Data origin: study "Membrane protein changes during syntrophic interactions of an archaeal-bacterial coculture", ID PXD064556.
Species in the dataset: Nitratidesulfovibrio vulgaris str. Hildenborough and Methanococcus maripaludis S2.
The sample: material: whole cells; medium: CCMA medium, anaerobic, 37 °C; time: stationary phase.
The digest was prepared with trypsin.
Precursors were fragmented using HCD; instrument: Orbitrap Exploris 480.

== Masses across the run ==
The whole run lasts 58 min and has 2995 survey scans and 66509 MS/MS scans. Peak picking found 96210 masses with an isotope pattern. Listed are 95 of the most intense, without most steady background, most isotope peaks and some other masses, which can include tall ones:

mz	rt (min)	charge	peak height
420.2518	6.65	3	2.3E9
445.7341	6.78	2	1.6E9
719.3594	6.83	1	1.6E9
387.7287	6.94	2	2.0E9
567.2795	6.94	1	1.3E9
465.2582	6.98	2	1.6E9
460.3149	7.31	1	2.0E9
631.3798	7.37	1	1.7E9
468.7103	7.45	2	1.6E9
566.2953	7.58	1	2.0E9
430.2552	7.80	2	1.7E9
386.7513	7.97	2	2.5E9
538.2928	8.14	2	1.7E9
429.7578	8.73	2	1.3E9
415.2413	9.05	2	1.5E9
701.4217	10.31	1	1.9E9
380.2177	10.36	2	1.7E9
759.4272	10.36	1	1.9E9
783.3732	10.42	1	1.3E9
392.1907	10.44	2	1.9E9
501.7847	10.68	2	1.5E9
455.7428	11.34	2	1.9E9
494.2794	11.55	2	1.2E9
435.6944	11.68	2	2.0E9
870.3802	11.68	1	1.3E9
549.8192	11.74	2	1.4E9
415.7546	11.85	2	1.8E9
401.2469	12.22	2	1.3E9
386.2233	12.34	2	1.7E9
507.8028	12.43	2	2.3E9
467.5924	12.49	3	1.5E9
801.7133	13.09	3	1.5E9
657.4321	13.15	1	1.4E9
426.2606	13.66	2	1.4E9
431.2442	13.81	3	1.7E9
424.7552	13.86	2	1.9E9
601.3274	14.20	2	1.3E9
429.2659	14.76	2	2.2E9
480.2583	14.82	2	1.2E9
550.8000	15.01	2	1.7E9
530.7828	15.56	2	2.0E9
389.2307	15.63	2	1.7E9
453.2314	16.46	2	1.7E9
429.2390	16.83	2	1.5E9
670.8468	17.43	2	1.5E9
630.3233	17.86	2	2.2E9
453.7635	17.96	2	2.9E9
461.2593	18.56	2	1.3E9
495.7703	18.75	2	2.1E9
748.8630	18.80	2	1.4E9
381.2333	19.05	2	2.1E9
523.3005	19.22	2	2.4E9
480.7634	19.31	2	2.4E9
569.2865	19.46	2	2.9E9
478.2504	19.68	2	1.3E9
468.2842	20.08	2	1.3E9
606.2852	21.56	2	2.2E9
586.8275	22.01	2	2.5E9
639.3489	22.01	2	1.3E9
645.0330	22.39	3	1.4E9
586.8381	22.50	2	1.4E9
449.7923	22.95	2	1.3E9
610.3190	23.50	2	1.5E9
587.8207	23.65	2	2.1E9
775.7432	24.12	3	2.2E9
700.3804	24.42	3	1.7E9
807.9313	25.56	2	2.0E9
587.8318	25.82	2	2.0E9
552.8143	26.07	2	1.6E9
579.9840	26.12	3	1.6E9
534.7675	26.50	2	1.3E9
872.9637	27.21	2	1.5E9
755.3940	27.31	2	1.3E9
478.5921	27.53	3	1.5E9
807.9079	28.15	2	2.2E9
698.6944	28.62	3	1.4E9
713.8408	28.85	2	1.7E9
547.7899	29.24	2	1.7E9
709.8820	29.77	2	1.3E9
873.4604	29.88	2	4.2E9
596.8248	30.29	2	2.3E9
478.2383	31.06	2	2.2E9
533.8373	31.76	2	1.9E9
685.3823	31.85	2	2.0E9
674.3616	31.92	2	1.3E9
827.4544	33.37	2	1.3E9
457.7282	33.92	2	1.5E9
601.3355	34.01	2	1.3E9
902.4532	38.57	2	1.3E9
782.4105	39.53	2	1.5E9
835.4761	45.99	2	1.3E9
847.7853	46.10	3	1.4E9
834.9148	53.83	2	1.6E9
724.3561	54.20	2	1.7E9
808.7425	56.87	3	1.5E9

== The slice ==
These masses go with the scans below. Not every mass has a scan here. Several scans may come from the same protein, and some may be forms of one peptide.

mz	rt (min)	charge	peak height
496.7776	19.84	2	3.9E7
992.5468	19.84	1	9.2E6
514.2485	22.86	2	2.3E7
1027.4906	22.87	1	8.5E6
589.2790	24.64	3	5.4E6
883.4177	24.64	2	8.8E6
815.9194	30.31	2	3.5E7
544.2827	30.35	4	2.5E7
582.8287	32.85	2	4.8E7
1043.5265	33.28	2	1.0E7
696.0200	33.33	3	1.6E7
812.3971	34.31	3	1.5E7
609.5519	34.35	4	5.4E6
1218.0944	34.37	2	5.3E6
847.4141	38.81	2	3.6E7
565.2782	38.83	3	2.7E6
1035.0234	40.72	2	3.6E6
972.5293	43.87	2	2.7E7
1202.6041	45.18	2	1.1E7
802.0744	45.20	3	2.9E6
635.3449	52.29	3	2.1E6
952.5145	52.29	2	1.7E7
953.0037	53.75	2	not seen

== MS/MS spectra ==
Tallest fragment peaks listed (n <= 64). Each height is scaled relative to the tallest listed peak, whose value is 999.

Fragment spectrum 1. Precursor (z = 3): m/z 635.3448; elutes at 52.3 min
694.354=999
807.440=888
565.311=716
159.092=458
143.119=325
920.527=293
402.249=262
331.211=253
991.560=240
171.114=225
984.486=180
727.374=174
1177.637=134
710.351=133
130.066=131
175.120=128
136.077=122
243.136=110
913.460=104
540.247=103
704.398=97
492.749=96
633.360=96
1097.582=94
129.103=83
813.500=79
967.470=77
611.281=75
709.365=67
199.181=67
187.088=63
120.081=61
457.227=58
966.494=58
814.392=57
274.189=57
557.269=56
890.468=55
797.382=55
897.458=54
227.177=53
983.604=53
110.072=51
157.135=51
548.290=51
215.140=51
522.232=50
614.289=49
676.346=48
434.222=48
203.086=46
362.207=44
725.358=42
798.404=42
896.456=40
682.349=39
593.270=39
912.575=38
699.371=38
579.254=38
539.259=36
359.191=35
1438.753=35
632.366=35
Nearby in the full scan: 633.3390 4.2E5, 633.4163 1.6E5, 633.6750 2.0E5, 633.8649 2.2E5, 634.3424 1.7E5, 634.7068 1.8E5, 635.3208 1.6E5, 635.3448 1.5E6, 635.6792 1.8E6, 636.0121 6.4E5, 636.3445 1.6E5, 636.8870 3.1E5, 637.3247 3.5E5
Proposed sequence: AVSNGGAGLWALLEYAGVR, probability 0.99
Source protein: Aminotransferase, DegT/DnrJ/EryC1/StrS family (DVU_3005, Q726V1, Nitratidesulfovibrio vulgaris)
Explained peaks: 136.077 = imm(Y) | 143.119 = a2+ | 159.092 = imm(W) | 171.114 = b2+ | 175.120 = y1+ | 199.181 = internal-LL-CO | 215.140 = internal-LE-CO | 227.177 = internal-LL | 243.136 = internal-LE | 274.189 = y2+ | 331.211 = y3+ | 402.249 = y4+ | 539.259 = b7-H2O+ | 540.247 = b7-NH3+ | 548.290 = y5-NH3+ | 557.269 = b7+ | 565.311 = y5+ | 614.289 = b8+ | 676.346 = y6-H2O+ | 694.354 = y6+ | 709.365 = b9-H2O+ | 710.351 = b9-NH3+ | 727.374 = b9+ | 807.440 = y7+ | 913.460 = b10+ | 920.527 = y8+ | 966.494 = b11-H2O+ | 967.470 = b11-NH3+ | 984.486 = b11+ | 991.560 = y9+ | 1097.582 = b12+ | 1177.637 = y10+

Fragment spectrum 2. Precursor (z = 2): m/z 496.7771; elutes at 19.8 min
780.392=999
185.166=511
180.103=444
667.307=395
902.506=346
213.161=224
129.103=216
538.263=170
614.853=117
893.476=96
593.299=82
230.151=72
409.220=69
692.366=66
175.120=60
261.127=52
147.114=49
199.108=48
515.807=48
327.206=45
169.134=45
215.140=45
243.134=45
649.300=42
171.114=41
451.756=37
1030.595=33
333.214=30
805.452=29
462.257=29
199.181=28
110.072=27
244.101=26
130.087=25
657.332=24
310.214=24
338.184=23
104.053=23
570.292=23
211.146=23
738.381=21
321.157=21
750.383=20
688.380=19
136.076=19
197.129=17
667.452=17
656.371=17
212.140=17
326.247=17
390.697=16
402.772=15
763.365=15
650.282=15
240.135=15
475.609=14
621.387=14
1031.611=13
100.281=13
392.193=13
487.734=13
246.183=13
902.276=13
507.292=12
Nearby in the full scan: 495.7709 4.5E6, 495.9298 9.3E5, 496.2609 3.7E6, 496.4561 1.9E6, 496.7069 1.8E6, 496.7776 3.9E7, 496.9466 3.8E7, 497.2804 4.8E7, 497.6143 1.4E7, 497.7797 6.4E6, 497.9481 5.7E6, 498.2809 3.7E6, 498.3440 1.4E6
Proposed sequence: VIIEEAYR, probability 0.99
Source protein: Aminotransferase, DegT/DnrJ/EryC1/StrS family (DVU_3005, Q726V1, Nitratidesulfovibrio vulgaris)
Explained peaks: 136.076 = imm(Y) | 175.120 = y1+ | 185.166 = a2+ | 213.161 = b2+ | 215.140 = internal-IE-CO | 243.134 = internal-IE | 321.157 = y2-NH3+ | 326.247 = b3+ | 338.184 = y2+ | 390.697 = y6++ | 392.193 = y3-NH3+ | 409.220 = y3+ | 538.263 = y4+ | 649.300 = y5-H2O+ | 650.282 = y5-NH3+ | 667.307 = y5+ | 763.365 = y6-NH3+ | 780.392 = y6+ | 893.476 = y7+

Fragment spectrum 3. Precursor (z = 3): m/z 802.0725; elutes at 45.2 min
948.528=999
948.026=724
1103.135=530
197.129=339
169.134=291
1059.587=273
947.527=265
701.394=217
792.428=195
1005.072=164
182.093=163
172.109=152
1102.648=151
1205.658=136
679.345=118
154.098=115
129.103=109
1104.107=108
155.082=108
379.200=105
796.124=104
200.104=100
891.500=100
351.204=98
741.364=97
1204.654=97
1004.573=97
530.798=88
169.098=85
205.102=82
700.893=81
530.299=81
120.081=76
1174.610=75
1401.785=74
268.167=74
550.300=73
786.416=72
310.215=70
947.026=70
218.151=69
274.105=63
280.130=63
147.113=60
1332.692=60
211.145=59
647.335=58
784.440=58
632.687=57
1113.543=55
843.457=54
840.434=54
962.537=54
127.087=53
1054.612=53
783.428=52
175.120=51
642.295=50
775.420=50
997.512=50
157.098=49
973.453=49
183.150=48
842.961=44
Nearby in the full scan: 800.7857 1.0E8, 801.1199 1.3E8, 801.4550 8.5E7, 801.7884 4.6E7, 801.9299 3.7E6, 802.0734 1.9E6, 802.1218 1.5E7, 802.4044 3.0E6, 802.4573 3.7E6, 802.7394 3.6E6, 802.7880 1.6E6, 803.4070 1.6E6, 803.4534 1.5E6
Proposed sequence: TMPLGEGGMVVSADPAVLEFVER, probability 0.90
Source protein: Aminotransferase, DegT/DnrJ/EryC1/StrS family (DVU_3005, Q726V1, Nitratidesulfovibrio vulgaris)
Explained peaks: 120.081 = imm(F) | 175.120 = y1+ | 205.102 = a2+ | 530.299 = y9++ | 530.798 = y9++ M+1 | 550.300 = y4+ | 679.345 = y5+ | 792.428 = y6+ | 891.500 = y7+ | 962.537 = y8+ | 973.453 = b10+ | 1059.587 = y9+ | 1174.610 = y10+ | 1332.692 = y12+

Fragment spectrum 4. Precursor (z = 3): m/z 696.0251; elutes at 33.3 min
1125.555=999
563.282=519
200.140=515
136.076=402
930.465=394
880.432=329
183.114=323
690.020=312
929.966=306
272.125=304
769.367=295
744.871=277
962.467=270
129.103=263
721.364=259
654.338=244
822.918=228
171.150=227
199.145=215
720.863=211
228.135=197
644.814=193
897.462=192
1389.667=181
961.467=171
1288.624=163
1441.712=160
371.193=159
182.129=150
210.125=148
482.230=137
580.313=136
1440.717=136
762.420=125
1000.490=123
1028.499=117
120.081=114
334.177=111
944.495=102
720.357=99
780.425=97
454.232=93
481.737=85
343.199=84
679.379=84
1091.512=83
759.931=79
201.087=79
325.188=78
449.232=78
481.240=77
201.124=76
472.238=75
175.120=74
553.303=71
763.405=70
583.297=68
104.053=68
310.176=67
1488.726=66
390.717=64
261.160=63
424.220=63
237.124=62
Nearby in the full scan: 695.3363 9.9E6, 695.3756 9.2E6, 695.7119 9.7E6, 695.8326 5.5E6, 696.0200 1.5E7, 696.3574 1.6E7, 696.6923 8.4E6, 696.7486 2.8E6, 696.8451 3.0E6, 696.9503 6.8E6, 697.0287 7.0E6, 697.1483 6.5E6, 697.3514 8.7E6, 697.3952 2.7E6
Proposed sequence: QVVDGVVTYPMKDAFNFR, probability 0.99
Source protein: Aminotransferase, DegT/DnrJ/EryC1/StrS family (DVU_3005, Q726V1, Nitratidesulfovibrio vulgaris)
Explained peaks: 104.053 = imm(M) | 120.081 = imm(F) | 136.076 = imm(Y) | 171.150 = internal-VV-CO | 175.120 = y1+ | 183.114 = internal-VT-H2O | 199.145 = internal-VV | 200.140 = a2+ | 201.124 = internal-VT | 210.125 = b2-H2O+ | 228.135 = b2+ | 272.125 = internal-VDG | 310.176 = b3-NH3+ | 371.193 = internal-VVDG | 424.220 = b4-H2O+ | 449.232 = y7++ | 481.240 = b5-H2O+ | 482.230 = b5-NH3+ | 563.282 = y9++ | 580.313 = b6-H2O+ | 583.297 = y4+ | 644.814 = y10++ | 654.338 = y5+ | 679.379 = b7-H2O+ | 690.020 = precursor-H2O+++ | 744.871 = y12++ | 769.367 = y6+ | 780.425 = b8-H2O+ | 822.918 = y14++ | 880.432 = y15++ | 897.462 = y7+ | 929.966 = y16++ | 930.465 = y16++ M+1 | 1028.499 = y8+ | 1125.555 = y9+ | 1288.624 = y10+ | 1389.667 = y11+ | 1488.726 = y12+

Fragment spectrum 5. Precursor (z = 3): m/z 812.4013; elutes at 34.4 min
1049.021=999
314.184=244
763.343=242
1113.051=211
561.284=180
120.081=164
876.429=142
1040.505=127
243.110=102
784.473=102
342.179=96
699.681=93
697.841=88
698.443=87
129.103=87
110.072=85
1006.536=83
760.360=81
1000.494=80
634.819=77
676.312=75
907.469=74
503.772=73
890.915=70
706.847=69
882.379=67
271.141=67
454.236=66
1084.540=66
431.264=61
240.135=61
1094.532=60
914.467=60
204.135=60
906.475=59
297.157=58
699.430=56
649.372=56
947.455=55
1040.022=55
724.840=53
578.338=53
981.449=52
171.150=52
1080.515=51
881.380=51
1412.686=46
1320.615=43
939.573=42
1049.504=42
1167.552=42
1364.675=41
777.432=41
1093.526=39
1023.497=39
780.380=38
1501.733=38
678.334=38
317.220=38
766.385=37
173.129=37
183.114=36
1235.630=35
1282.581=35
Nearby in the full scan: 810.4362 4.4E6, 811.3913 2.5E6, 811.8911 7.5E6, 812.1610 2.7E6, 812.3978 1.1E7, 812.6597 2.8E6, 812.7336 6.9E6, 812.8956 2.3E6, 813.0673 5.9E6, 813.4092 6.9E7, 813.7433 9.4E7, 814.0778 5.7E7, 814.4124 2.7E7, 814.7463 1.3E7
Proposed sequence: LHERLEEVFDSGFLSDGPMTR, probability 0.99
Source protein: Aminotransferase, DegT/DnrJ/EryC1/StrS family (DVU_3005, Q726V1, Nitratidesulfovibrio vulgaris)
Explained peaks: 110.072 = imm(H) | 120.081 = imm(F) | 454.236 = b7++ | 503.772 = b8++ | 561.284 = y5+ | 634.819 = b10++ | 676.312 = y6+ | 678.334 = b11++ | 697.841 = b12-H2O++ | 706.847 = b12++ | 763.343 = y7+ | 780.380 = b13++ | 876.429 = y8+ | 907.469 = b7+ | 1006.536 = b8+ | 1023.497 = y9+ | 1080.515 = y10+ | 1167.552 = y11+ | 1282.581 = y12+ | 1412.686 = b12+

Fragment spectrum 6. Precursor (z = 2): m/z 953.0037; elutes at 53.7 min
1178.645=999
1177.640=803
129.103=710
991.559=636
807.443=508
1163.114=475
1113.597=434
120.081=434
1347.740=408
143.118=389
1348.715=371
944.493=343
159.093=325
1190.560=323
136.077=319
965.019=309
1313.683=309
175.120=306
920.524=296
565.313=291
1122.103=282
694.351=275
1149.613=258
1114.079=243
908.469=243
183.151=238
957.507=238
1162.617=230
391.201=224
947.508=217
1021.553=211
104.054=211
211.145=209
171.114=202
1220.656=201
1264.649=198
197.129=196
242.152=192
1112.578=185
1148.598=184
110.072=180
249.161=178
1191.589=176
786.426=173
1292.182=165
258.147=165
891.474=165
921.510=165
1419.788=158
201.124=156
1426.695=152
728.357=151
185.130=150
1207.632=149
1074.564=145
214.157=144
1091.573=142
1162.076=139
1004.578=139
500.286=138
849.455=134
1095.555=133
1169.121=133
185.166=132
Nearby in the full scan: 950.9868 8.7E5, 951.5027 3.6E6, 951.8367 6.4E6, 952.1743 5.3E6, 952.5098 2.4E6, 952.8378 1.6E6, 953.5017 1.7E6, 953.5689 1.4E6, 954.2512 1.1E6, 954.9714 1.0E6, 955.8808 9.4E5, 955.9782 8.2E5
Compared with scan 1, the neutral mass is about 0.98 Da heavier. Shared peaks include scan 1's b2+, y1+, y5+, y6+, y7+, y8+, y9+ and y10+. Shifted by that mass: scan 1's b9+ to 728.357.
Proposed sequence: AVSN[Deamidated]GGAGLWALLEYAGVR, probability 0.90
Source protein: Aminotransferase, DegT/DnrJ/EryC1/StrS family (DVU_3005, Q726V1, Nitratidesulfovibrio vulgaris)
Explained peaks: 136.077 = imm(Y) | 143.118 = a2+ | 159.093 = imm(W) | 171.114 = b2+ | 175.120 = y1+ | 242.152 = internal-AGL | 258.147 = b3+ | 391.201 = internal-YAGV | 565.313 = y5+ | 694.351 = y6+ | 728.357 = b9+ | 807.443 = y7+ | 908.469 = y18-H2O++ | 920.524 = y8+ | 944.493 = precursor-NH3++ | 991.559 = y9+ | 1177.640 = y10+ | 1178.645 = y10+ M+1 | 1347.740 = y12+

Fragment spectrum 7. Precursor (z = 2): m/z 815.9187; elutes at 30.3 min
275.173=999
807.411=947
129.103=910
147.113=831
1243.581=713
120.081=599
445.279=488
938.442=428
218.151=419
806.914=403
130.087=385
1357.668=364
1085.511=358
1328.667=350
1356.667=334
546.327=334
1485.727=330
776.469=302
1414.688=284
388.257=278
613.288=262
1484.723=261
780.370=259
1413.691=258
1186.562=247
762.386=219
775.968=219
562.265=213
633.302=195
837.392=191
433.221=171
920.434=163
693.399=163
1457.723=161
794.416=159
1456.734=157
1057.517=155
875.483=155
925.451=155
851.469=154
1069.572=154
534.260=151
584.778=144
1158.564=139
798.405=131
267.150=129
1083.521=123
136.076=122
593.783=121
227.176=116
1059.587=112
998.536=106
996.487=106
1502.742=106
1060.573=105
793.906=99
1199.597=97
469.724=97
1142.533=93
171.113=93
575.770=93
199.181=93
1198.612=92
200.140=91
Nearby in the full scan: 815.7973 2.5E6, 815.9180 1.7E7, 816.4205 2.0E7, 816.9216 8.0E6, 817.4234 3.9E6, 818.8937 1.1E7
Proposed sequence: RFEEAFGTFTGLGAK, probability 0.99
Source protein: Aminotransferase, DegT/DnrJ/EryC1/StrS family (DVU_3005, Q726V1, Nitratidesulfovibrio vulgaris)
Explained peaks: 120.081 = imm(F) | 129.103 = y1-H2O+ | 130.087 = y1-NH3+ | 147.113 = y1+ | 171.113 = internal-GL | 200.140 = y2-H2O+ | 218.151 = y2+ | 275.173 = y3+ | 388.257 = y4+ | 433.221 = b3+ | 445.279 = y5+ | 469.724 = b8++ | 546.327 = y6+ | 562.265 = b4+ | 584.778 = b10-H2O++ | 593.783 = b10++ | 613.288 = b11-H2O++ | 633.302 = b5+ | 693.399 = y7+ | 780.370 = b6+ | 806.914 = precursor-H2O++ | 807.411 = precursor-NH3++ | 837.392 = b7+ | 851.469 = y9+ | 920.434 = b8-H2O+ | 938.442 = b8+ | 998.536 = y10+ | 1057.517 = a9+ | 1069.572 = y11+ | 1085.511 = b9+ | 1158.564 = a10+ | 1186.562 = b10+ | 1198.612 = y12+ | 1243.581 = b11+ | 1328.667 = a12+ | 1356.667 = b12+ | 1357.668 = b12+ M+1 | 1413.691 = b13+ | 1414.688 = b13+ M+1 | 1456.734 = a14+ | 1484.723 = b14+ | 1485.727 = b14+ M+1

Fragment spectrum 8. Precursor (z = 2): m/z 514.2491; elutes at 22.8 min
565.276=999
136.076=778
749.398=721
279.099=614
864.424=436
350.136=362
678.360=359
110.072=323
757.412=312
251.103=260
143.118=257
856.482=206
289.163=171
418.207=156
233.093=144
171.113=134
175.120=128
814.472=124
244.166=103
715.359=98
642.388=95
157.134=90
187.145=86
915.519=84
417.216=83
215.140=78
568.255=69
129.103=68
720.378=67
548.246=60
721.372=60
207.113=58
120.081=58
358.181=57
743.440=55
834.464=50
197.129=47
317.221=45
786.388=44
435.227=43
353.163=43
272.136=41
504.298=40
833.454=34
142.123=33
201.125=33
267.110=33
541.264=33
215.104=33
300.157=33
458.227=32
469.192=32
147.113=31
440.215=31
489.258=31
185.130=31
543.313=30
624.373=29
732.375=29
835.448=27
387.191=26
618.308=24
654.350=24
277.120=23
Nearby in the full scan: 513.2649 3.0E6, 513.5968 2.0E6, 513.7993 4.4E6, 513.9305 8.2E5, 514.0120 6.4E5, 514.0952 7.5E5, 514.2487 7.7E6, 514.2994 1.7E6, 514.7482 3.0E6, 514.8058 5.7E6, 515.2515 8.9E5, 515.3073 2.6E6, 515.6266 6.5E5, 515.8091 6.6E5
Proposed sequence: YDAIFENR, probability 0.99
Source protein: Aminotransferase, DegT/DnrJ/EryC1/StrS family (DVU_3005, Q726V1, Nitratidesulfovibrio vulgaris)
Explained peaks: 120.081 = imm(F) | 136.076 = imm(Y) | 157.134 = internal-AI-CO | 175.120 = y1+ | 185.130 = internal-AI | 251.103 = a2+ | 272.136 = y2-NH3+ | 277.120 = internal-FE | 279.099 = b2+ | 289.163 = y2+ | 300.157 = internal-DAI | 350.136 = b3+ | 418.207 = y3+ | 548.246 = y4-NH3+ | 565.276 = y4+ | 678.360 = y5+ | 732.375 = y6-NH3+ | 749.398 = y6+ | 864.424 = y7+
Likely co-fragmented peptide: HEMAVHLTDVMVR, 3+, precursor 513.26. Ions: 267.110 = b2+ | 469.192 = b4+ | 504.298 = y4+ | 568.255 = b5+ | 720.378 = y6+ | 833.454 = y7+

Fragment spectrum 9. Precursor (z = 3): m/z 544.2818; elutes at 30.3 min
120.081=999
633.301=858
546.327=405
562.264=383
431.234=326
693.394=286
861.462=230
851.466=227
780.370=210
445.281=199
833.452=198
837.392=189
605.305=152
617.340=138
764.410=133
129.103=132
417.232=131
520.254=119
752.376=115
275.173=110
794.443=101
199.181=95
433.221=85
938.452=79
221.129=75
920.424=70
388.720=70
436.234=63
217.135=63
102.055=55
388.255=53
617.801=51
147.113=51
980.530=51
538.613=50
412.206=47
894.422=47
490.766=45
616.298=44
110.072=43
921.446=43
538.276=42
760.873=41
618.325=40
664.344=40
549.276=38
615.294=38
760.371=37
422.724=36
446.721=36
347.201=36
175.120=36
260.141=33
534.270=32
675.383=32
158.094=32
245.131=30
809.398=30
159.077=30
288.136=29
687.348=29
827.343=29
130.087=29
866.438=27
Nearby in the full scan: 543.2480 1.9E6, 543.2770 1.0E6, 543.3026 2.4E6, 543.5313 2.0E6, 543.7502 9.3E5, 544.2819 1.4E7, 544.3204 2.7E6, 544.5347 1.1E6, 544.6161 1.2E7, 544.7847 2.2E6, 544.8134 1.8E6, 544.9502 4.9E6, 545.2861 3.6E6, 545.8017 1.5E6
The same neutral mass as scan 7, at another charge and at about the same time. Recurring here: that scan's b7+, y1+, y3+, y4+, y5+, y6+, y7+ and y9+.
Proposed sequence: RFEEAFGTFTGLGAK, probability 0.99
Source protein: Aminotransferase, DegT/DnrJ/EryC1/StrS family (DVU_3005, Q726V1, Nitratidesulfovibrio vulgaris)
Explained peaks: 102.055 = imm(E) | 120.081 = imm(F) | 129.103 = y1-H2O+ | 130.087 = y1-NH3+ | 147.113 = y1+ | 159.077 = internal-GT | 275.173 = y3+ | 347.201 = y7++ | 388.255 = y4+ | 388.720 = y8-H2O++ | 417.232 = y9-H2O++ | 433.221 = b3+ | 445.281 = y5+ | 490.766 = y10-H2O++ | 534.270 = a4+ | 538.276 = precursor-H2O+++ | 538.613 = precursor-H2O+++ M+1 | 546.327 = y6+ | 562.264 = b4+ | 605.305 = a5+ | 615.294 = b5-H2O+ | 633.301 = b5+ | 675.383 = y7-H2O+ | 693.394 = y7+ | 752.376 = a6+ | 780.370 = b6+ | 794.443 = y8+ | 809.398 = a7+ | 833.452 = y9-H2O+ | 837.392 = b7+ | 851.466 = y9+ | 920.424 = b8-H2O+ | 980.530 = y10-H2O+

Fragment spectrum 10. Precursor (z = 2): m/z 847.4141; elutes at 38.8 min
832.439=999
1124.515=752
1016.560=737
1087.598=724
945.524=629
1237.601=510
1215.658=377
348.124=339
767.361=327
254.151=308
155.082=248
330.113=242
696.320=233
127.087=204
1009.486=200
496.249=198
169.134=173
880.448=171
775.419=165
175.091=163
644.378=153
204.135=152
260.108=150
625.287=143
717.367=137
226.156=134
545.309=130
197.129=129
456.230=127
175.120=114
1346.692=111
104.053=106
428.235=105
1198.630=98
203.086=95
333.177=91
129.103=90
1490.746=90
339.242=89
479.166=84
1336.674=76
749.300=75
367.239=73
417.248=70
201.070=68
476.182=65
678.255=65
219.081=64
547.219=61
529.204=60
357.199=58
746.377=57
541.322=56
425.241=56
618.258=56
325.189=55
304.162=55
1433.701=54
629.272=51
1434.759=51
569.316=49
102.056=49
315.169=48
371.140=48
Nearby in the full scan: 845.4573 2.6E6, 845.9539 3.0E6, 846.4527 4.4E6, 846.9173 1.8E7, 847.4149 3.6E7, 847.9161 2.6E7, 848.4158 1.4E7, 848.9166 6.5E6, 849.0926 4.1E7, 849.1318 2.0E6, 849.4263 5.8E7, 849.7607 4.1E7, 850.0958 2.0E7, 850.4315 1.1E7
Proposed sequence: MSEMQAALGMVQLER, probability 0.99
Source protein: Aminotransferase, DegT/DnrJ/EryC1/StrS family (DVU_3005, Q726V1, Nitratidesulfovibrio vulgaris)
Explained peaks: 102.056 = imm(E) | 104.053 = imm(M) | 175.120 = y1+ | 201.070 = b2-H2O+ | 219.081 = b2+ | 304.162 = y2+ | 330.113 = b3-H2O+ | 348.124 = b3+ | 417.248 = y3+ | 476.182 = internal-SEMQ | 479.166 = b4+ | 545.309 = y4+ | 644.378 = y5+ | 749.300 = b7+ | 775.419 = y6+ | 832.439 = y7+ | 945.524 = y8+ | 1016.560 = y9+ | 1087.598 = y10+ | 1198.630 = y11-NH3+ | 1215.658 = y11+ | 1346.692 = y12+
Likely co-fragmented peptide: AMGPVIDELAAEYEGK, 2+, precursor 846.92. Ions: 203.086 = b2+ | 204.135 = y2+ | 260.108 = b3+ | 333.177 = y3+ | 456.230 = b5+ | 569.316 = b6+ | 625.287 = y5+ | 696.320 = y6+ | 767.361 = y7+ | 880.448 = y8+ | 1009.486 = y9+ | 1124.515 = y10+ | 1237.601 = y11+ | 1336.674 = y12+ | 1490.746 = y14+

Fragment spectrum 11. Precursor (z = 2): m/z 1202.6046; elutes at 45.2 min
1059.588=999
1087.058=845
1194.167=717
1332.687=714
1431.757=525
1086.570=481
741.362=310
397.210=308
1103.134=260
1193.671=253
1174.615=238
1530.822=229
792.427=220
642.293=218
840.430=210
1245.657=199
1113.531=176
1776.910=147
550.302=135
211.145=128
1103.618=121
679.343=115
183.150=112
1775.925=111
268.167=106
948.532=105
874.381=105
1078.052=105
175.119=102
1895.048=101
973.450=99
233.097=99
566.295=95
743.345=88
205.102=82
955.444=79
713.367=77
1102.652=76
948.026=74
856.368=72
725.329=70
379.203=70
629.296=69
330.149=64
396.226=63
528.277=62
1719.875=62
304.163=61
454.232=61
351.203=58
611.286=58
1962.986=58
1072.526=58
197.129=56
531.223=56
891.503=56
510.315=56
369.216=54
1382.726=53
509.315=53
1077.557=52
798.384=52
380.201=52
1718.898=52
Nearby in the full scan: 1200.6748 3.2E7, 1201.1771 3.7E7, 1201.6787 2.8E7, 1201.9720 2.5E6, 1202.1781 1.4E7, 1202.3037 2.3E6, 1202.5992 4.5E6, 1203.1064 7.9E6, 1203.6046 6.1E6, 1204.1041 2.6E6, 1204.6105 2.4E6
The same neutral mass as scan 3, at another charge and at about the same time. Shared peaks include that scan's y1+, y4+, y5+, y6+, y7+, y9+, y10+ and y12+.
Proposed sequence: TMPLGEGGMVVSADPAVLEFVER, probability 0.99
Source protein: Aminotransferase, DegT/DnrJ/EryC1/StrS family (DVU_3005, Q726V1, Nitratidesulfovibrio vulgaris)
Explained peaks: 175.119 = y1+ | 183.150 = internal-PL-CO | 205.102 = a2+ | 211.145 = internal-PL | 233.097 = b2+ | 268.167 = internal-PLG | 304.163 = y2+ | 330.149 = b3+ | 397.210 = internal-PLGE | 454.232 = internal-PLGEG | 550.302 = y4+ | 611.286 = b6-H2O+ | 629.296 = b6+ | 679.343 = y5+ | 725.329 = b8-H2O+ | 743.345 = b8+ | 792.427 = y6+ | 856.368 = b9-H2O+ | 874.381 = b9+ | 891.503 = y7+ | 955.444 = b10-H2O+ | 973.450 = b10+ | 1059.588 = y9+ | 1072.526 = b11+ | 1077.557 = y21-H2O++ | 1078.052 = y21-NH3++ | 1086.570 = y21++ | 1174.615 = y10+ | 1245.657 = y11+ | 1332.687 = y12+ | 1431.757 = y13+ | 1530.822 = y14+ | 1718.898 = y16+ | 1775.925 = y17+

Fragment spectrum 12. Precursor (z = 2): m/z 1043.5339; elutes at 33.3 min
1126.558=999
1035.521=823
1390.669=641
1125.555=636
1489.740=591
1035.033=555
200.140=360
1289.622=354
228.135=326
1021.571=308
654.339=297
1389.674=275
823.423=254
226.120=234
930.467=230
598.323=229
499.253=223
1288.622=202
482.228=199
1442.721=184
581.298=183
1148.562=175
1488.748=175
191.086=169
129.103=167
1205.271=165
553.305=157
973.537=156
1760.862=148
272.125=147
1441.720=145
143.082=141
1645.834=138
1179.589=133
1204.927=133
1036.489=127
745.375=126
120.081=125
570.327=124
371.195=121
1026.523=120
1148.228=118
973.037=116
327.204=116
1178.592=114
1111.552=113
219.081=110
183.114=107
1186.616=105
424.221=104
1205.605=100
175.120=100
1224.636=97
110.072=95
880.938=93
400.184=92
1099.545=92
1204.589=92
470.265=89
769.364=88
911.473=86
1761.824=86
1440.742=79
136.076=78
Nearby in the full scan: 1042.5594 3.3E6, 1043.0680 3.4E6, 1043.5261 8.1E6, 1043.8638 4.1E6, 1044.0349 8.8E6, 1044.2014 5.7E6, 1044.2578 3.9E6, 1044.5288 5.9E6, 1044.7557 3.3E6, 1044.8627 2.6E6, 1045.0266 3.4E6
The same neutral mass as scan 4, at another charge and at about the same time. Recurring here: scan 4's b2+, y1+, y5+, y6+, y9+, y10+, y11+ and y12+.
Proposed sequence: QVVDGVVTYPMKDAFNFR, probability 0.99
Source protein: Aminotransferase, DegT/DnrJ/EryC1/StrS family (DVU_3005, Q726V1, Nitratidesulfovibrio vulgaris)
Explained peaks: 120.081 = imm(F) | 136.076 = imm(Y) | 175.120 = y1+ | 200.140 = a2+ | 228.135 = b2+ | 272.125 = internal-VDG | 327.204 = b3+ | 371.195 = internal-VVDG | 424.221 = b4-H2O+ | 482.228 = b5-NH3+ | 499.253 = b5+ | 570.327 = a6+ | 581.298 = b6-NH3+ | 598.323 = b6+ | 654.339 = y5+ | 769.364 = y6+ | 1125.555 = y9+ | 1288.622 = y10+ | 1389.674 = y11+ | 1488.748 = y12+

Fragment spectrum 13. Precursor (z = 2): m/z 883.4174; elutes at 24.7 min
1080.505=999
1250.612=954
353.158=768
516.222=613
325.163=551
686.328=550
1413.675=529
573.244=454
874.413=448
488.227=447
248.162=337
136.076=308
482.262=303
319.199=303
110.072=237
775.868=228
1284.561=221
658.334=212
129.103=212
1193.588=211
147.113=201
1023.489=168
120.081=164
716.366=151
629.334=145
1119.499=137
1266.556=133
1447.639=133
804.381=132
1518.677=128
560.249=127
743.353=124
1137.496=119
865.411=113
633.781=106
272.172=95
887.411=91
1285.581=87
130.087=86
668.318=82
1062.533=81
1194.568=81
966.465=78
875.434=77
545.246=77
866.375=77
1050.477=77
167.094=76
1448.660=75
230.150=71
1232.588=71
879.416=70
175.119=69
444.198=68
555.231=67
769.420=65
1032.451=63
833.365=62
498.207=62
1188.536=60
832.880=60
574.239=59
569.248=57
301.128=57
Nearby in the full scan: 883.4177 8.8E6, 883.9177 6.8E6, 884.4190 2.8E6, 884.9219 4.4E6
Proposed sequence: TGGHYGIGGSYSFYATK, probability 0.99
Source protein: Aminotransferase, DegT/DnrJ/EryC1/StrS family (DVU_3005, Q726V1, Nitratidesulfovibrio vulgaris)
Explained peaks: 110.072 = imm(H) | 120.081 = imm(F) | 129.103 = y1-H2O+ | 130.087 = y1-NH3+ | 136.076 = imm(Y) | 147.113 = y1+ | 230.150 = y2-H2O+ | 248.162 = y2+ | 319.199 = y3+ | 325.163 = a4+ | 353.158 = b4+ | 444.198 = b10++ | 482.262 = y4+ | 488.227 = a5+ | 498.207 = b5-H2O+ | 516.222 = b5+ | 545.246 = a6+ | 555.231 = b6-H2O+ | 560.249 = b12-H2O++ | 569.248 = b12++ | 573.244 = b6+ | 629.334 = y5+ | 633.781 = b13-H2O++ | 658.334 = a7+ | 668.318 = b7-H2O+ | 686.328 = b7+ | 716.366 = y6+ | 743.353 = b8+ | 775.868 = y14++ | 804.381 = y15++ | 832.880 = y16++ | 874.413 = precursor-H2O++ | 879.416 = y7+ | 887.411 = b10+ | 966.465 = y8+ | 1023.489 = y9+ | 1032.451 = b11-H2O+ | 1050.477 = b11+ | 1080.505 = y10+ | 1119.499 = b12-H2O+ | 1137.496 = b12+ | 1193.588 = y11+ | 1232.588 = y12-H2O+ | 1250.612 = y12+ | 1266.556 = b13-H2O+ | 1284.561 = b13+ | 1413.675 = y13+ | 1447.639 = b14+ | 1518.677 = b15+

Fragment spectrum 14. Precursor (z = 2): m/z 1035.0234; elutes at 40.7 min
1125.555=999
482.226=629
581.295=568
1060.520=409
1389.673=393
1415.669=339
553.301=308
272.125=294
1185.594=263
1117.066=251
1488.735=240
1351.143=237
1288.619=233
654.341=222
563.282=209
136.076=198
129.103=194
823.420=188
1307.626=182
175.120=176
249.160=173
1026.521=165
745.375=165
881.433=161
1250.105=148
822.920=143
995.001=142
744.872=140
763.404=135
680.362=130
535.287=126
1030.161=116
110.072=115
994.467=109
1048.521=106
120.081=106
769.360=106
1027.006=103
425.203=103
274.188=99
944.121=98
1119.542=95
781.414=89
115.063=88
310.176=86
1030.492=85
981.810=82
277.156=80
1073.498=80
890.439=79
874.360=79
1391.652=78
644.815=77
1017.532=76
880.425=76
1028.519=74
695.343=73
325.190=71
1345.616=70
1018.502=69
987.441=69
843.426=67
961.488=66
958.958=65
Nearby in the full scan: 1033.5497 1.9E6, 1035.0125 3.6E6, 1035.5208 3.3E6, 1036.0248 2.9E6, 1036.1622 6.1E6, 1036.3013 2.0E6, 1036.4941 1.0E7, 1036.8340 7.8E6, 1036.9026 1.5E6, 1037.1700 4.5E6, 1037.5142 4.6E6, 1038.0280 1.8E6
Relative to scan 12, this peptide measures about 17.02 Da lighter. The peaks in common include that scan's y1+, y5+, y6+, y9+, y10+, y11+ and y12+. Moved by the same mass: scan 12's b3+ to 310.176, b5+ to 482.226, b6+ to 581.295.
Proposed sequence: [Gln->pyro-Glu]-QVVDGVVTYPMKDAFNFR, probability 0.99
Source protein: Aminotransferase, DegT/DnrJ/EryC1/StrS family (DVU_3005, Q726V1, Nitratidesulfovibrio vulgaris)
Explained peaks: 120.081 = imm(F) | 136.076 = imm(Y) | 175.120 = y1+ | 272.125 = internal-VDG | 310.176 = b3+ | 425.203 = b4+ | 482.226 = b5+ | 553.301 = a6+ | 563.282 = y9++ | 581.295 = b6+ | 644.815 = y10++ | 654.341 = y5+ | 680.362 = b7+ | 695.343 = y11++ | 744.872 = y12++ | 745.375 = y12++ M+1 | 763.404 = b8-H2O+ | 769.360 = y6+ | 781.414 = b8+ | 822.920 = y14++ | 823.420 = y14++ M+1 | 880.425 = y15++ | 1125.555 = y9+ | 1288.619 = y10+ | 1389.673 = y11+ | 1415.669 = b13+ | 1488.735 = y12+

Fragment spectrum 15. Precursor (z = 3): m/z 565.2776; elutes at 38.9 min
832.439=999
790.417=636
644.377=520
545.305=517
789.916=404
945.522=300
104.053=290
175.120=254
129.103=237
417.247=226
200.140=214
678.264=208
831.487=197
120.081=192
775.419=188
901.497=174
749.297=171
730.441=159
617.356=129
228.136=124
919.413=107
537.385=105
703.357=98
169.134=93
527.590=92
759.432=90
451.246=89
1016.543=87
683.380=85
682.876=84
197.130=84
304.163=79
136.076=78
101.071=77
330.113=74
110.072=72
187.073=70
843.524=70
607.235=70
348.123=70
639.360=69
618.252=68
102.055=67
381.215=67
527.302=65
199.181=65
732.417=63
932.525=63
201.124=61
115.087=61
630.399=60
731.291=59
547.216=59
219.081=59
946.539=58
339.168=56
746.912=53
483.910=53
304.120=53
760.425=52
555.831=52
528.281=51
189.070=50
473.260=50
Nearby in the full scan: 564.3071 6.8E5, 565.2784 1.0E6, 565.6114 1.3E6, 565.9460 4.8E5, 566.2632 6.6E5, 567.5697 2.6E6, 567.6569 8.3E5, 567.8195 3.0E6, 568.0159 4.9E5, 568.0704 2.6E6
Same neutral mass as scan 10, at another charge and at about the same time. Recurring here: scan 10's y1+, y2+, y3+, y4+, y5+, y6+, y7+ and y8+.
Proposed sequence: MSEMQAALGMVQLER, probability 0.99
Source protein: Aminotransferase, DegT/DnrJ/EryC1/StrS family (DVU_3005, Q726V1, Nitratidesulfovibrio vulgaris)
Explained peaks: 101.071 = imm(Q) | 102.055 = imm(E) | 104.053 = imm(M) | 175.120 = y1+ | 189.070 = internal-GM | 200.140 = internal-VQ-CO | 219.081 = b2+ | 228.136 = internal-VQ | 304.163 = y2+ | 330.113 = b3-H2O+ | 348.123 = b3+ | 417.247 = y3+ | 473.260 = y8++ | 527.302 = y4-H2O+ | 528.281 = y4-NH3+ | 545.305 = y4+ | 644.377 = y5+ | 678.264 = b6+ | 731.291 = b7-H2O+ | 749.297 = b7+ | 775.419 = y6+ | 832.439 = y7+ | 919.413 = b9+ | 945.522 = y8+

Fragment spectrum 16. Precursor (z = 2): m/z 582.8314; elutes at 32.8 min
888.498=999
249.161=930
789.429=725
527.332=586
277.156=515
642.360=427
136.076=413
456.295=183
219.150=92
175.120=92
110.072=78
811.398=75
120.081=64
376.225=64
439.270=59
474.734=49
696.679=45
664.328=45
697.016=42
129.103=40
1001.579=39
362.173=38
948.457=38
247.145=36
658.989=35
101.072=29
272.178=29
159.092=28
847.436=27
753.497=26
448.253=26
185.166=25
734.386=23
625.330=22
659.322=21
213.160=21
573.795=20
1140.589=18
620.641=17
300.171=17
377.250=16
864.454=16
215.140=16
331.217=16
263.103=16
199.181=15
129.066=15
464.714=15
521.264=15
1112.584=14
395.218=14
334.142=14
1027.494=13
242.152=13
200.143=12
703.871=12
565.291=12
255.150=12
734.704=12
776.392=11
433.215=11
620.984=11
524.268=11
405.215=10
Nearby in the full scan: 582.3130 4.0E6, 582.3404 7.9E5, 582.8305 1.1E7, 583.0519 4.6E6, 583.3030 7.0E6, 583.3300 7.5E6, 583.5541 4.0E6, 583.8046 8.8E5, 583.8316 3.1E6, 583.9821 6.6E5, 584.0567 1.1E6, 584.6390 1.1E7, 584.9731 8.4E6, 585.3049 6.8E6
Proposed sequence: YIVFDAPALR, probability 0.99
Source protein: Aminotransferase, DegT/DnrJ/EryC1/StrS family (DVU_3005, Q726V1, Nitratidesulfovibrio vulgaris)
Explained peaks: 120.081 = imm(F) | 136.076 = imm(Y) | 175.120 = y1+ | 185.166 = internal-IV-CO | 213.160 = internal-IV | 219.150 = internal-VF-CO | 247.145 = internal-VF | 249.161 = a2+ | 263.103 = internal-FD | 277.156 = b2+ | 334.142 = internal-FDA | 362.173 = internal-VFD | 376.225 = b3+ | 395.218 = y7++ | 439.270 = y4-NH3+ | 456.295 = y4+ | 527.332 = y5+ | 625.330 = y6-NH3+ | 642.360 = y6+ | 789.429 = y7+ | 888.498 = y8+ | 1001.579 = y9+
Likely co-fragmented peptide: GALLDYLRDAGHVHFTDTTAR, 4+, precursor 583.05. Ions: 129.066 = b2+ | 242.152 = b3+ | 448.253 = y4+ | 664.328 = y6+ | 811.398 = y7+ | 948.457 = y8+

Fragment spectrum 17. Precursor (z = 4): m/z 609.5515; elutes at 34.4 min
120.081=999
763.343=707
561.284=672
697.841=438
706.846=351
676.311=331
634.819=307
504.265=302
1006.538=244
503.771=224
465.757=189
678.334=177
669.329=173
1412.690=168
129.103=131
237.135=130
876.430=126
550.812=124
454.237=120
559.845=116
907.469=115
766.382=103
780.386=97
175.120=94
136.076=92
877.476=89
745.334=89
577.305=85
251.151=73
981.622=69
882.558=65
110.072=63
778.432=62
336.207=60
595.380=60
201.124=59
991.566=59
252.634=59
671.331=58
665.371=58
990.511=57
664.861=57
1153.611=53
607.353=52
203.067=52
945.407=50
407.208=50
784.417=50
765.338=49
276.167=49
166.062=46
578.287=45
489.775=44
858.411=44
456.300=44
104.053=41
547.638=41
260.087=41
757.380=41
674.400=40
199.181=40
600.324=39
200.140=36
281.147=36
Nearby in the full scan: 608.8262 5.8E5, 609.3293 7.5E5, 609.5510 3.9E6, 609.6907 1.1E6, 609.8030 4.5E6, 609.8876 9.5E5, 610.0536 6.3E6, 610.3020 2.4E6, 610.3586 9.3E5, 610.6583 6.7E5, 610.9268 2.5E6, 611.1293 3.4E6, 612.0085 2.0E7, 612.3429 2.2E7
The same neutral mass as scan 5, in a different charge state and at about the same time. Recurring here: that scan's b11++, b12+, b12++, b13++, y5+, y6+, y7+ and y8+.
Proposed sequence: LHERLEEVFDSGFLSDGPMTR, probability 0.99
Source protein: Aminotransferase, DegT/DnrJ/EryC1/StrS family (DVU_3005, Q726V1, Nitratidesulfovibrio vulgaris)
Explained peaks: 104.053 = imm(M) | 110.072 = imm(H) | 120.081 = imm(F) | 175.120 = y1+ | 201.124 = internal-LS | 203.067 = internal-DS | 251.151 = b2+ | 252.634 = y4++ | 260.087 = internal-DSG | 276.167 = y2+ | 281.147 = y5++ | 407.208 = y3+ | 454.237 = b7++ | 503.771 = b8++ | 504.265 = y4+ | 561.284 = y5+ | 577.305 = b9++ | 634.819 = b10++ | 669.329 = b11-H2O++ | 676.311 = y6+ | 678.334 = b11++ | 697.841 = b12-H2O++ | 706.846 = b12++ | 745.334 = y7-H2O+ | 763.343 = y7+ | 778.432 = b6+ | 780.386 = b13++ | 858.411 = y8-H2O+ | 876.430 = y8+ | 907.469 = b7+ | 1006.538 = b8+ | 1153.611 = b9+ | 1412.690 = b12+

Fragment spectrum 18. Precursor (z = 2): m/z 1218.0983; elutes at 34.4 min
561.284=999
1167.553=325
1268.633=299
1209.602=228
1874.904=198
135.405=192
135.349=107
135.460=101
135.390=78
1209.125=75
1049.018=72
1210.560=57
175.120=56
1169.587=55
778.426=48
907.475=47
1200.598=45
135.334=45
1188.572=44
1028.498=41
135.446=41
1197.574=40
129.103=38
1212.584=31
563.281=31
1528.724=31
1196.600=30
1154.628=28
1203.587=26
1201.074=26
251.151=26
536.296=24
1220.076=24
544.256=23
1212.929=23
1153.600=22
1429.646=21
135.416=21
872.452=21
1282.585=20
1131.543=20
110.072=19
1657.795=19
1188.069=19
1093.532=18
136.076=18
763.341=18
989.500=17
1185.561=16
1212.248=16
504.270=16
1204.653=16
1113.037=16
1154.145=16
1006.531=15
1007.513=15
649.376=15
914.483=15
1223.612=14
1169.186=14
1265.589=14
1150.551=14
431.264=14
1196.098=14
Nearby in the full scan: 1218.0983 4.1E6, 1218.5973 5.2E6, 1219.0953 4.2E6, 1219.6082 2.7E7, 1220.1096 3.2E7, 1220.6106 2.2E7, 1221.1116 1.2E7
The same neutral mass as scan 5, in a different charge state and at about the same time. Recurring here: that scan's b7+, b8+, y5+, y7+, y11+ and y12+.
Proposed sequence: LHERLEEVFDSGFLSDGPMTR, probability 0.99
Source protein: Aminotransferase, DegT/DnrJ/EryC1/StrS family (DVU_3005, Q726V1, Nitratidesulfovibrio vulgaris)
Explained peaks: 110.072 = imm(H) | 175.120 = y1+ | 251.151 = b2+ | 536.296 = b4+ | 544.256 = y5-NH3+ | 561.284 = y5+ | 649.376 = b5+ | 763.341 = y7+ | 778.426 = b6+ | 907.475 = b7+ | 989.500 = b8-NH3+ | 1006.531 = b8+ | 1028.498 = y18++ | 1153.600 = b9+ | 1167.553 = y11+ | 1268.633 = b10+ | 1282.585 = y12+ | 1429.646 = y13+ | 1528.724 = y14+ | 1874.904 = b16+

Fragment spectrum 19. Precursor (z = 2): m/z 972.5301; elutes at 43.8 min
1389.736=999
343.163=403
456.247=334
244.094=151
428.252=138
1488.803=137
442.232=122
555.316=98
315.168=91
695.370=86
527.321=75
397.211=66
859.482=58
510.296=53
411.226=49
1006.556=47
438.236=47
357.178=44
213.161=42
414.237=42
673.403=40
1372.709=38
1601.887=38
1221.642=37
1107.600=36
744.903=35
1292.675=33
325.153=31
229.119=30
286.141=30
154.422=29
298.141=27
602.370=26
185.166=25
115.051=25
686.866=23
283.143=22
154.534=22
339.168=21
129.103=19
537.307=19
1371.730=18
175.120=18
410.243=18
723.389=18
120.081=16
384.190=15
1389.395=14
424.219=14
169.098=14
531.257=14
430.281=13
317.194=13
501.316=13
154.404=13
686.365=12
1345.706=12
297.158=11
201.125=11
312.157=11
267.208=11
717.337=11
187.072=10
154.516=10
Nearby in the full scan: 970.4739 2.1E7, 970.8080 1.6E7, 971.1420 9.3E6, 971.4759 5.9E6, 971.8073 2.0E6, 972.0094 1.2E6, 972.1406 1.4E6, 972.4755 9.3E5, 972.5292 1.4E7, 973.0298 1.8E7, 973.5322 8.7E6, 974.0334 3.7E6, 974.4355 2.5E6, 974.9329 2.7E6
Proposed sequence: GGEVIVPANTFWATALAAR, probability 0.99
Source protein: Aminotransferase, DegT/DnrJ/EryC1/StrS family (DVU_3005, Q726V1, Nitratidesulfovibrio vulgaris)
Explained peaks: 115.051 = b2+ | 120.081 = imm(F) | 169.098 = internal-PA | 175.120 = y1+ | 185.166 = internal-VI-CO | 187.072 = internal-GE | 201.125 = internal-EV-CO | 213.161 = internal-VI | 229.119 = internal-EV | 244.094 = b3+ | 283.143 = internal-PAN | 286.141 = internal-GEV | 315.168 = a4+ | 317.194 = y3+ | 325.153 = b4-H2O+ | 343.163 = b4+ | 384.190 = internal-PANT | 428.252 = a5+ | 430.281 = y4+ | 438.236 = b5-H2O+ | 456.247 = b5+ | 501.316 = y5+ | 527.321 = a6+ | 531.257 = internal-PANTF | 537.307 = b6-H2O+ | 555.316 = b6+ | 602.370 = y6+ | 673.403 = y7+ | 686.365 = y13-H2O++ | 695.370 = y13++ | 717.337 = internal-PANTFW | 744.903 = y14++ | 859.482 = y8+ | 1006.556 = y9+ | 1107.600 = y10+ | 1221.642 = y11+ | 1292.675 = y12+ | 1371.730 = y13-H2O+ | 1372.709 = y13-NH3+ | 1389.736 = y13+ | 1488.803 = y14+ | 1601.887 = y15+

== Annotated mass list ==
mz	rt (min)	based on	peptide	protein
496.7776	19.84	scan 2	VIIEEAYR	Aminotransferase, DegT/DnrJ/EryC1/StrS family (Q726V1)
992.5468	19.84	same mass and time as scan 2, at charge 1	VIIEEAYR	Aminotransferase, DegT/DnrJ/EryC1/StrS family (Q726V1)
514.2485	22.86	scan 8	YDAIFENR	Aminotransferase, DegT/DnrJ/EryC1/StrS family (Q726V1)
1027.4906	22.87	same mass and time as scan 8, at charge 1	YDAIFENR	Aminotransferase, DegT/DnrJ/EryC1/StrS family (Q726V1)
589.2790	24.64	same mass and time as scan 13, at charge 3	TGGHYGIGGSYSFYATK	Aminotransferase, DegT/DnrJ/EryC1/StrS family (Q726V1)
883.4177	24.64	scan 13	TGGHYGIGGSYSFYATK	Aminotransferase, DegT/DnrJ/EryC1/StrS family (Q726V1)
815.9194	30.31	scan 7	RFEEAFGTFTGLGAK	Aminotransferase, DegT/DnrJ/EryC1/StrS family (Q726V1)
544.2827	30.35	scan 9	RFEEAFGTFTGLGAK	Aminotransferase, DegT/DnrJ/EryC1/StrS family (Q726V1)
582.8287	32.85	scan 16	YIVFDAPALR	Aminotransferase, DegT/DnrJ/EryC1/StrS family (Q726V1)
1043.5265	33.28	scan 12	QVVDGVVTYPMKDAFNFR	Aminotransferase, DegT/DnrJ/EryC1/StrS family (Q726V1)
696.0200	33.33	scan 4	QVVDGVVTYPMKDAFNFR	Aminotransferase, DegT/DnrJ/EryC1/StrS family (Q726V1)
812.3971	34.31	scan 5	LHERLEEVFDSGFLSDGPMTR	Aminotransferase, DegT/DnrJ/EryC1/StrS family (Q726V1)
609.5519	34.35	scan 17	LHERLEEVFDSGFLSDGPMTR	Aminotransferase, DegT/DnrJ/EryC1/StrS family (Q726V1)
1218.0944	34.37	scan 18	LHERLEEVFDSGFLSDGPMTR	Aminotransferase, DegT/DnrJ/EryC1/StrS family (Q726V1)
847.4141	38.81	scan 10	MSEMQAALGMVQLER	Aminotransferase, DegT/DnrJ/EryC1/StrS family (Q726V1)
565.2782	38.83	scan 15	MSEMQAALGMVQLER	Aminotransferase, DegT/DnrJ/EryC1/StrS family (Q726V1)
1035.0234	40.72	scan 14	[Gln->pyro-Glu]-QVVDGVVTYPMKDAFNFR	Aminotransferase, DegT/DnrJ/EryC1/StrS family (Q726V1)
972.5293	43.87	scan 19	GGEVIVPANTFWATALAAR	Aminotransferase, DegT/DnrJ/EryC1/StrS family (Q726V1)
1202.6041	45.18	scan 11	TMPLGEGGMVVSADPAVLEFVER	Aminotransferase, DegT/DnrJ/EryC1/StrS family (Q726V1)
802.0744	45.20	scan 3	TMPLGEGGMVVSADPAVLEFVER	Aminotransferase, DegT/DnrJ/EryC1/StrS family (Q726V1)
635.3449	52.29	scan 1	AVSNGGAGLWALLEYAGVR	Aminotransferase, DegT/DnrJ/EryC1/StrS family (Q726V1)
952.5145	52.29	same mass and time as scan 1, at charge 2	AVSNGGAGLWALLEYAGVR	Aminotransferase, DegT/DnrJ/EryC1/StrS family (Q726V1)
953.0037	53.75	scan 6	AVSN[Deamidated]GGAGLWALLEYAGVR	Aminotransferase, DegT/DnrJ/EryC1/StrS family (Q726V1)

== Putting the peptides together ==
- Scans 1, 2, 3, 4, 5, 6, 7, 8, 9, 10, 11, 12, 13, 14, 15, 16, 17, 18 and 19: 11 peptides of Aminotransferase, DegT/DnrJ/EryC1/StrS family (DVU_3005, Q726V1, Nitratidesulfovibrio vulgaris). These scans cover residues 3-10, 13-86, 163-202, 209-241, 256-263 and 277-286 of its 344 residues.